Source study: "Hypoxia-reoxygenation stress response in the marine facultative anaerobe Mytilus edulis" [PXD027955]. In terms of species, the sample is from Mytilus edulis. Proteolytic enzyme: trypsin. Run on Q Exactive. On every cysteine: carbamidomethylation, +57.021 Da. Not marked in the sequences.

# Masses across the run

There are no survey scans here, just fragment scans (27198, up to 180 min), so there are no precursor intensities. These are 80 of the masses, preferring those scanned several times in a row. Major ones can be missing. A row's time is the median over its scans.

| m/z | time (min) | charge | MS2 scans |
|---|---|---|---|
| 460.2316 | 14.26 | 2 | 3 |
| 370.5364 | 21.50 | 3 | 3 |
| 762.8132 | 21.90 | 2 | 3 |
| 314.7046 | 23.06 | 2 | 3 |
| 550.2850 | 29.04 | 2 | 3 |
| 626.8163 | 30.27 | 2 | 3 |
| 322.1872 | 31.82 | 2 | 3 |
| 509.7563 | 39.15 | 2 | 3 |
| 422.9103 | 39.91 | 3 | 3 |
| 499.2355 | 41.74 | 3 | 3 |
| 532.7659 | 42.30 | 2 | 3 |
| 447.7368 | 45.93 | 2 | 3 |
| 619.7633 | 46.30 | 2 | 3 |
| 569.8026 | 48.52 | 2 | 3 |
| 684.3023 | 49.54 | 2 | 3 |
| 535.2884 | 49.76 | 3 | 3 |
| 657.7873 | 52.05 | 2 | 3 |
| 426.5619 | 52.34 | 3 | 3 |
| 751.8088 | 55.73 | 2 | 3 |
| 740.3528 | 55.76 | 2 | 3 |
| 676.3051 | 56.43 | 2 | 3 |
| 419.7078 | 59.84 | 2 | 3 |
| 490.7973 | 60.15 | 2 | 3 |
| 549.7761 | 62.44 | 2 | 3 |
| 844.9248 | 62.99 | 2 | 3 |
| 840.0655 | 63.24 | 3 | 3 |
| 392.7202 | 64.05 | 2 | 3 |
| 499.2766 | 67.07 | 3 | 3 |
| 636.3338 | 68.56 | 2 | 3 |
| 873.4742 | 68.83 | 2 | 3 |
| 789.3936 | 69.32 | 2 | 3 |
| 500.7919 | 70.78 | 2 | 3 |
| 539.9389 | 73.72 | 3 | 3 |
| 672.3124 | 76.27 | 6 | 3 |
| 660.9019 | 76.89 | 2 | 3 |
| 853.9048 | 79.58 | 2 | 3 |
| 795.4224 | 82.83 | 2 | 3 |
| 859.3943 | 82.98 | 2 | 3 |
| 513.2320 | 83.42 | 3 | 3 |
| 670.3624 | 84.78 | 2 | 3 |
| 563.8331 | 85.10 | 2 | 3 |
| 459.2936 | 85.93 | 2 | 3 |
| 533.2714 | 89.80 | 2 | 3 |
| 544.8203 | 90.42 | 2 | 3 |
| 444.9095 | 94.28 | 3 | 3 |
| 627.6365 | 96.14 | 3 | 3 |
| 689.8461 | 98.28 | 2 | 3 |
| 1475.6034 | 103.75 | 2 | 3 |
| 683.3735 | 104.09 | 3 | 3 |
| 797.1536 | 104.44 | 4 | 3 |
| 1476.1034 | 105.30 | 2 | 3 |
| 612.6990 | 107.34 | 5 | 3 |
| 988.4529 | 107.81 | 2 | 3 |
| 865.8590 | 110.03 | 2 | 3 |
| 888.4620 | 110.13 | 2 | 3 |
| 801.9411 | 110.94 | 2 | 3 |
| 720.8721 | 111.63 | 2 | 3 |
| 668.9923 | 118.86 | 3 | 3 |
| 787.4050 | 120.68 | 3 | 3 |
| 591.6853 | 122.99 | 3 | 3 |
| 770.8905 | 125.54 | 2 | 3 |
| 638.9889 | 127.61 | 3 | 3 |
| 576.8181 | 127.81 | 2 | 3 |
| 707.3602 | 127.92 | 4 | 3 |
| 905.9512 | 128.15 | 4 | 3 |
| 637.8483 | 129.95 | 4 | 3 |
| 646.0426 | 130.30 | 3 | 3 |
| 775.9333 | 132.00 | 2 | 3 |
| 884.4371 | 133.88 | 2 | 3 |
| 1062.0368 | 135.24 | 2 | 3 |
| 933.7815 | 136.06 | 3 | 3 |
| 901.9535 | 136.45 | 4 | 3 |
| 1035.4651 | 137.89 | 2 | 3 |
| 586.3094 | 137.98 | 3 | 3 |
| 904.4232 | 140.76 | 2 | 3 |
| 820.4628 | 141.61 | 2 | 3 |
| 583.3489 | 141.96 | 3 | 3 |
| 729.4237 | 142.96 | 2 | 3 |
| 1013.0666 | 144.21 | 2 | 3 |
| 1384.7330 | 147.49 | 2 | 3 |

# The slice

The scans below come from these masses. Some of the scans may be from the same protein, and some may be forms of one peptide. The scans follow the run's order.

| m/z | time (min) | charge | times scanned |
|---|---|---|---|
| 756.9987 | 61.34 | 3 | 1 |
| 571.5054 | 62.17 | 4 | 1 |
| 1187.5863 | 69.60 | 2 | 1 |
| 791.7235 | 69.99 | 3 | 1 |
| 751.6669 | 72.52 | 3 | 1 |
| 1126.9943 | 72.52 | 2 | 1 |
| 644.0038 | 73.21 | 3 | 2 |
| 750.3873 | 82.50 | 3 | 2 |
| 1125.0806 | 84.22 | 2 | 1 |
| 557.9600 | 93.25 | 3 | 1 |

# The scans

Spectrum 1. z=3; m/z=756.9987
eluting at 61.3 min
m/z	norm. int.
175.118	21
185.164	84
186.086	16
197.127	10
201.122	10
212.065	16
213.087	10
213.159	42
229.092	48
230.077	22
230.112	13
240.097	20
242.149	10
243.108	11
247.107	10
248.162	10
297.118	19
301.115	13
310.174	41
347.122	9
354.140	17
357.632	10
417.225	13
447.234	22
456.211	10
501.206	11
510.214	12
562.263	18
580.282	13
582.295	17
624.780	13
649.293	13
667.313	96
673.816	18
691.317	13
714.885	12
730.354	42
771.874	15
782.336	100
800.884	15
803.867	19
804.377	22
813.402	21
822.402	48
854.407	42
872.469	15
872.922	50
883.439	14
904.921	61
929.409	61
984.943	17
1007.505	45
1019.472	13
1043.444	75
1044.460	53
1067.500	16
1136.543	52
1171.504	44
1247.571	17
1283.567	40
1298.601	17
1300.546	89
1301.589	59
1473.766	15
Marked peaks: y2+ at 310.174; y3+ at 447.234; y4+ at 562.263; y8+ at 1019.472; y10+ at 1247.571; y11++ at 673.816; y12++ at 730.354; y13++ at 803.867; y14++ at 854.407; y15++ at 904.921; y16++ at 984.943; b3+ at 186.086; b4+ at 301.115; y14-CH4SO++ at 822.402; y15-CH4SO++ at 872.922
Likeliest peptide: AGGDCTTM(ox)LVLDREGDDHYK (very high)

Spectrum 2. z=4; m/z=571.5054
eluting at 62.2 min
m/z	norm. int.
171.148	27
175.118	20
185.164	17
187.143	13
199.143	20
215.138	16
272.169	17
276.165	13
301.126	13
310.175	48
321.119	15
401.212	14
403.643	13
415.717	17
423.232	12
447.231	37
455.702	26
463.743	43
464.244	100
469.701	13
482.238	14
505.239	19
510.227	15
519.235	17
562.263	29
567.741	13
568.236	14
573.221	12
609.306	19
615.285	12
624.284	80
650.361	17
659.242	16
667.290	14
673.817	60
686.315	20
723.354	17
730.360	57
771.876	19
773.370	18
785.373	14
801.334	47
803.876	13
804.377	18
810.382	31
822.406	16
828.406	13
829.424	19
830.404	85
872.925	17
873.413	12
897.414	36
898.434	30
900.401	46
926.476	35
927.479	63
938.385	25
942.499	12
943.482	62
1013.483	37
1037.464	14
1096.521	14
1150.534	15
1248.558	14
Marked peaks: none
Likeliest peptide: no peptide assigned

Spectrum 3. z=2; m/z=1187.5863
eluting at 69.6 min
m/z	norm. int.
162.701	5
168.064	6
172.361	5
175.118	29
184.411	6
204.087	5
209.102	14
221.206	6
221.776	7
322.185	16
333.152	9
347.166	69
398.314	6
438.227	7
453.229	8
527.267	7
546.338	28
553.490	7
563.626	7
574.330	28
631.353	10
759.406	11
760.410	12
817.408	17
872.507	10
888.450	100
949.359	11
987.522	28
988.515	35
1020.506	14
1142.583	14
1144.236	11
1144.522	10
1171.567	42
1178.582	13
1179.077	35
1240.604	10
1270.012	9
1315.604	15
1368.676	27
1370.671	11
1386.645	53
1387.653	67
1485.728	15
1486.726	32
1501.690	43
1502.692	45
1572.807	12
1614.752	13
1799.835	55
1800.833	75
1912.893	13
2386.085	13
Marked peaks: y1+ at 175.118; y3+ at 347.166; y8+ at 817.408; y9+ at 888.450; y12+ at 1171.567; y14+ at 1315.604; y15+ at 1386.645; y16+ at 1501.690; y17+ at 1614.752; y19+ at 1799.835; b5+ at 574.330; b6+ at 631.353; b7+ at 759.406; b8+ at 872.507; b9+ at 987.522; b15+ at 1485.728; y13-H2O+ at 1240.604; y15-H2O+ at 1368.676; a5+ at 546.338; prec-NH3++ at 1178.582; internal GQF at 333.152; b7+ isotope at 760.410; prec-NH3++ isotope at 1179.077; y15+ isotope at 1387.653; b15+ isotope at 1486.726; y16+ isotope at 1502.692; y19+ isotope at 1800.833
Likeliest peptide: KGQFIGQIDAGSPADAGGLKDGDR selected as M+1 (high)

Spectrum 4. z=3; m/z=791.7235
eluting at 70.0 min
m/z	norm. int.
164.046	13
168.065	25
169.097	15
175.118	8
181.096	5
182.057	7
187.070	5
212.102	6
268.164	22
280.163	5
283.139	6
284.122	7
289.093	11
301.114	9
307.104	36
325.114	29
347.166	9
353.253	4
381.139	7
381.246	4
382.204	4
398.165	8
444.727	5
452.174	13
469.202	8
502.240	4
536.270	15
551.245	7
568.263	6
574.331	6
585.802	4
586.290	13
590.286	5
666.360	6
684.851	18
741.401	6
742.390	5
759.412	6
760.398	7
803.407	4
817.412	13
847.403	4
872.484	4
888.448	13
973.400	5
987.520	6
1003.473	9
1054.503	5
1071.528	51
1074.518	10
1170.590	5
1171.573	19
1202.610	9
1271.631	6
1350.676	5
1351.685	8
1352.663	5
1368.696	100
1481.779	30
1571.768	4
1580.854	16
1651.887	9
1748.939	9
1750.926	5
Marked peaks: y1+ at 175.118; y3+ at 347.166; y5+ at 590.286; y7+ at 760.398; y8+ at 817.412; y9+ at 888.448; y9++ at 444.727; y10+ at 1003.473; y10++ at 502.240; y11+ at 1074.518; y12+ at 1171.573; y12++ at 586.290; b5+ at 574.331; b7+ at 759.412; b9+ at 987.520; b12+ at 1202.610; b2-NH3+ at 169.097; b7-H2O+ at 741.401; b7-NH3+ at 742.390; internal PAD at 284.122; internal DAGG at 301.114; internal PADAGG at 469.202
Likeliest peptide: KGQFIGQIDAGSPADAGGLKDGDR (high)

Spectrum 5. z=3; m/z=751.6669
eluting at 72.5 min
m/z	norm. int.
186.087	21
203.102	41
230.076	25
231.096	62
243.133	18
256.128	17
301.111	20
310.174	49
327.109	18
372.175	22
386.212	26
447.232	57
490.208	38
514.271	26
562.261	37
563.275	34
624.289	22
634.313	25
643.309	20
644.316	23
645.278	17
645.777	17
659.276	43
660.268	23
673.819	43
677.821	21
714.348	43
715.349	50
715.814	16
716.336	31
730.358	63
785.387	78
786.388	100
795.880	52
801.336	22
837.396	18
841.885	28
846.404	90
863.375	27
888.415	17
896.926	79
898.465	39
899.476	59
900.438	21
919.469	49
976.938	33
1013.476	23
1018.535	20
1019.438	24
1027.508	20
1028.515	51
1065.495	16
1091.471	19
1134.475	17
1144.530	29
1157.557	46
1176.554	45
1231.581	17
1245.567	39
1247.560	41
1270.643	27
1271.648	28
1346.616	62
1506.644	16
Against scan 1, this peptide measures about 16.00 Da lighter. Shared peaks include that scan's b3+, b4+, y2+, y3+, y4+, y10+, y11++ and y12++. Moved by the same mass, divided by the ion's charge: that scan's y13++ to 795.880, y14++ to 846.404, y15++ to 896.926, y16++ to 976.938.
Marked peaks: y2+ at 310.174; y3+ at 447.232; y4+ at 562.261; y8+ at 1019.438; y9+ at 1134.475; y10+ at 1247.560; y10++ at 624.289; y11+ at 1346.616; y11++ at 673.819; y12++ at 730.358; y13++ at 795.880; y14++ at 846.404; y15++ at 896.926; y16++ at 976.938; y19++ at 1091.471; b3+ at 186.087; b4+ at 301.111; y5-H2O+ at 659.276; y5-NH3+ at 660.268; y14-H2O++ at 837.396; y15-NH3++ at 888.415; internal GGD at 230.076
Likeliest peptide: AGGDCTTMLVLDREGDDHYK (very high)

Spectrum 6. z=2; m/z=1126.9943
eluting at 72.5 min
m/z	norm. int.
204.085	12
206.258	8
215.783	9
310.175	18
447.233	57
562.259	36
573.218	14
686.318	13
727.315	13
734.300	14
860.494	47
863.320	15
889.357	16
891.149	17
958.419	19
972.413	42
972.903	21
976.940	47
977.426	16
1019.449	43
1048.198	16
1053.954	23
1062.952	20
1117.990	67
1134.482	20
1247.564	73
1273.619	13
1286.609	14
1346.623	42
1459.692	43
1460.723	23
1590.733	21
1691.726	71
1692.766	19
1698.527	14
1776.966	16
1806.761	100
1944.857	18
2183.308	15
Same neutral mass as scan 5, in a different charge state and at about the same time. The peaks in common include scan 5's y2+, y3+, y4+, y8+, y9+, y10+, y11+ and y16++.
Marked peaks: y2+ at 310.175; y3+ at 447.233; y4+ at 562.259; y6+ at 734.300; y8+ at 1019.449; y9+ at 1134.482; y10+ at 1247.564; y11+ at 1346.623; y12+ at 1459.692; y13+ at 1590.733; y16++ at 976.940; y18++ at 1062.952; b16+ at 1691.726; b17+ at 1806.761; b18++ at 972.413; b19++ at 1053.954; b9-H2O+ at 889.357; prec-H2O++ at 1117.990
Likeliest peptide: AGGDCTTMLVLDREGDDHYK (very high)

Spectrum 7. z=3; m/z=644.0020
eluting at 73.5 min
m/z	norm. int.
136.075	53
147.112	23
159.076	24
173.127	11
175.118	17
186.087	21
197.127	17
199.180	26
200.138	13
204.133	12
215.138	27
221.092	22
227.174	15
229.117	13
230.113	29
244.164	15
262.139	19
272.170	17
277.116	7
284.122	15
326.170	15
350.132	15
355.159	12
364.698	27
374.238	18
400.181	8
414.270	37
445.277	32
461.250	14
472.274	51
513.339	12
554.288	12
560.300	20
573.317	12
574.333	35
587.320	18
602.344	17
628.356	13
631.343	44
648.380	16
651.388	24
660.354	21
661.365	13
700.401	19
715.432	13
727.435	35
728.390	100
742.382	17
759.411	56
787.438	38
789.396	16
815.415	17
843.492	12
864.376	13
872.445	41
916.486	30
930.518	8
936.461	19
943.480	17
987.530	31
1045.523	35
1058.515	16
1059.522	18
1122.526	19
Relative to scan 4, this peptide measures about 443.16 Da lighter. Recurring here: that scan's b5+, b7+ and b9+. Moved by the same mass, divided by the ion's charge: scan 4's y8+ to 374.238 (y4+ here), y9+ to 445.277 (y5+ here), y10+ to 560.300 (y6+ here), y11+ to 631.343 (y7+ here), y12++ to 364.698 (y8++ here).
Marked peaks: y1+ at 147.112; y4+ at 374.238; y5+ at 445.277; y6+ at 560.300; y7+ at 631.343; y8+ at 728.390; y8++ at 364.698; y9+ at 815.415; y10+ at 872.445; y11+ at 943.480; y12+ at 1058.515; b4+ at 461.250; b5+ at 574.333; b7+ at 759.411; b9+ at 987.530; b7-NH3+ at 742.382; internal AGG at 186.087; internal PAD at 284.122; internal PADA at 355.159; y12+ isotope at 1059.522
Likeliest peptide: KGQFIGQIDAGSPADAGGLK (very high)

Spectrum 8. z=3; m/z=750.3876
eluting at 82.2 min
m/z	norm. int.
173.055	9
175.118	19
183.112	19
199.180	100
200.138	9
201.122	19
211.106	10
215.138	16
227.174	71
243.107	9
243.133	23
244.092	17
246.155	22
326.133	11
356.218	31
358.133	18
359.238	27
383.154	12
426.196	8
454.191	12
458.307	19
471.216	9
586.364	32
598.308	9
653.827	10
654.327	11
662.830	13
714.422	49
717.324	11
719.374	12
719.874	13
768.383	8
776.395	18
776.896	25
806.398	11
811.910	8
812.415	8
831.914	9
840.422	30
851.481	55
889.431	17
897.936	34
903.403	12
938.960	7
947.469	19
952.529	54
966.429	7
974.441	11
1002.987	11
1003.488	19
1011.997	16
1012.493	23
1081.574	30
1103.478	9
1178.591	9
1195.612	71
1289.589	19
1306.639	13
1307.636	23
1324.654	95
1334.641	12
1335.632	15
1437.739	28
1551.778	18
Marked peaks: y1+ at 175.118; y2+ at 246.155; y3+ at 359.238; y4+ at 458.307; y5+ at 586.364; y6+ at 714.422; y7+ at 851.481; y8+ at 952.529; y9+ at 1081.574; y10+ at 1195.612; y10++ at 598.308; y11+ at 1324.654; y11++ at 662.830; y12+ at 1437.739; y12++ at 719.374; y13+ at 1551.778; y13++ at 776.395; y14++ at 811.910; y15++ at 840.422; y16++ at 897.936; y17++ at 947.469; y18++ at 1011.997; b2+ at 227.174; b3+ at 356.218; b8+ at 812.415; y10-NH3+ at 1178.591; y11-H2O+ at 1306.639; y11-NH3+ at 1307.636; y11-H2O++ at 653.827; y15-NH3++ at 831.914; y16-NH3++ at 889.431; y17-NH3++ at 938.960; y18-H2O++ at 1002.987; a2+ at 199.180; internal N(deam)G at 173.055; internal LE-CO at 215.138; internal GAN at 243.107; internal LE at 243.133; internal EN at 244.092; internal N(deam)GAN at 358.133; internal NIEN at 471.216; y11-H2O++ isotope at 654.327; y12++ isotope at 719.874; y13++ isotope at 776.896; y18-H2O++ isotope at 1003.488; y18++ isotope at 1012.493
Likeliest peptide: ILEVN(deam)GANIENETHQQVIAR (very high)

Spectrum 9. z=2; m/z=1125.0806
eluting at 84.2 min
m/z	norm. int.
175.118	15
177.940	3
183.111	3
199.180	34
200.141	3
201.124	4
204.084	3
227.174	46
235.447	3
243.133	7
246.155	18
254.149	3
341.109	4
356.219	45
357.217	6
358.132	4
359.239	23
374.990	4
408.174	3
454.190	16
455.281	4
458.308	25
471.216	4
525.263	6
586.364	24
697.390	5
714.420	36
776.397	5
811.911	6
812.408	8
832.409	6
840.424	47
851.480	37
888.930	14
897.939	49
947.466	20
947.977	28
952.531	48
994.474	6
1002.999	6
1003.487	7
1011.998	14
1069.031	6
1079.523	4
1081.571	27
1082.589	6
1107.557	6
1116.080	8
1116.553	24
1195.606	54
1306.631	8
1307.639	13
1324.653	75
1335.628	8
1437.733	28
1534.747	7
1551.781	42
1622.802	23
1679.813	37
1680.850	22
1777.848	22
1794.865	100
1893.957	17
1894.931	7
Same neutral mass as scan 8, at another charge, but 2 min later. Shared peaks include that scan's y12+, y13+, y13++, y14++, y15++, y16++, y17++ and y18++.
Marked peaks: y1+ at 175.118; y2+ at 246.155; y3+ at 359.239; y4+ at 458.308; y5+ at 586.364; y6+ at 714.420; y7+ at 851.480; y8+ at 952.531; y9+ at 1081.571; y10+ at 1195.606; y11+ at 1324.653; y12+ at 1437.733; y13+ at 1551.781; y13++ at 776.397; y14+ at 1622.802; y14++ at 811.911; y15+ at 1679.813; y15++ at 840.424; y16+ at 1794.865; y16++ at 897.939; y17+ at 1893.957; y17++ at 947.466; y18++ at 1011.998; b2+ at 227.174; b3+ at 356.219; b4+ at 455.281; b8+ at 812.408; b15++ at 832.409; y6-NH3+ at 697.390; y11-H2O+ at 1306.631; y11-NH3+ at 1307.639; y13-NH3+ at 1534.747; y16-NH3+ at 1777.848; y16-H2O++ at 888.930; y18-H2O++ at 1002.999; y18-NH3++ at 1003.487; a2+ at 199.180; prec-H2O++ at 1116.080; prec-NH3++ at 1116.553; internal LE at 243.133; internal N(deam)GAN at 358.132; internal NIEN at 471.216
Likeliest peptide: ILEVN(deam)GANIENETHQQVIAR (very high)

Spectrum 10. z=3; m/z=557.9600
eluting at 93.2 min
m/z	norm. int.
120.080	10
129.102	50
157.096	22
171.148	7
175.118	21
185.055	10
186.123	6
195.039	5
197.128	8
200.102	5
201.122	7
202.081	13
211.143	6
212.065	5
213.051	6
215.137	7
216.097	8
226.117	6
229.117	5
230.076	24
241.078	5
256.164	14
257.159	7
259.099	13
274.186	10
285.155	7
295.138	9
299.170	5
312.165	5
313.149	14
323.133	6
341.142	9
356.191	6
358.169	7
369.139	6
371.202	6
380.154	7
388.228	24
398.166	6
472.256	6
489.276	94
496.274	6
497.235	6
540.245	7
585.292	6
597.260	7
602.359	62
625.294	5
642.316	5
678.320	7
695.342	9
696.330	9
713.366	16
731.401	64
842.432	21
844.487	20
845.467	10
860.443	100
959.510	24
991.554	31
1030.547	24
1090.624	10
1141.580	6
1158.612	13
Marked peaks: y1+ at 175.118; y2+ at 274.186; y3+ at 388.228; y4+ at 489.276; y5+ at 602.359; y6+ at 731.401; y7+ at 860.443; y8+ at 959.510; y9+ at 1030.547; y10+ at 1158.612; b2+ at 157.096; b4+ at 358.169; b7+ at 642.316; y2-NH3+ at 257.159; y3-NH3+ at 371.202; y7-H2O+ at 842.432; y10-NH3+ at 1141.580; b3-H2O+ at 226.117; b4-NH3+ at 341.142; b5-NH3+ at 398.166; b6-NH3+ at 497.235; b7-NH3+ at 625.294; b8-H2O+ at 695.342; b8-NH3+ at 696.330; a2+ at 129.102; internal IT-H2O at 197.128; internal QA at 200.102; internal VE-CO at 201.122; internal SN at 202.081; internal IT at 215.137; internal TN at 216.097; internal VE at 229.117; internal GVQ at 285.155; internal VQA at 299.170; internal GVQA at 356.191
Likeliest peptide: GVSNGVQAVEEITNVR (very high)

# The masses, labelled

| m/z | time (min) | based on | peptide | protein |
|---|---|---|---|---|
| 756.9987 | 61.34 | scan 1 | AGGDCTTM(ox)LVLDREGDDHYK | SLC9A3R1 (A0A8S3PUB7) |
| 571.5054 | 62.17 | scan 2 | unlabelled | - |
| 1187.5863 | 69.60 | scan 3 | KGQFIGQIDAGSPADAGGLKDGDR selected as M+1 | SLC9A3R1 (A0A8S3PUB7) |
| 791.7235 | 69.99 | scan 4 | KGQFIGQIDAGSPADAGGLKDGDR | SLC9A3R1 (A0A8S3PUB7) |
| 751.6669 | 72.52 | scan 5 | AGGDCTTMLVLDREGDDHYK | SLC9A3R1 (A0A8S3PUB7) |
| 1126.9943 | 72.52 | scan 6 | AGGDCTTMLVLDREGDDHYK | SLC9A3R1 (A0A8S3PUB7) |
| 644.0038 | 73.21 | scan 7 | KGQFIGQIDAGSPADAGGLK | SLC9A3R1 (A0A8S3PUB7) |
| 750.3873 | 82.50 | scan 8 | ILEVN(deam)GANIENETHQQVIAR | SLC9A3R1 (A0A8S3PUB7) |
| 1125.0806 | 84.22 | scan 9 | ILEVN(deam)GANIENETHQQVIAR | SLC9A3R1 (A0A8S3PUB7) |
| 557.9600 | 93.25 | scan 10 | GVSNGVQAVEEITNVR | SLC9A3R1 (A0A8S3PUB7) |

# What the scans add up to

- Scans 1, 3, 4, 5, 6, 7, 8, 9 and 10: 5 peptides of SLC9A3R1 (MEDL_3036, A0A8S3PUB7). These scans cover residues 244-263, 266-285, 307-322 and 359-382 of its 531 residues.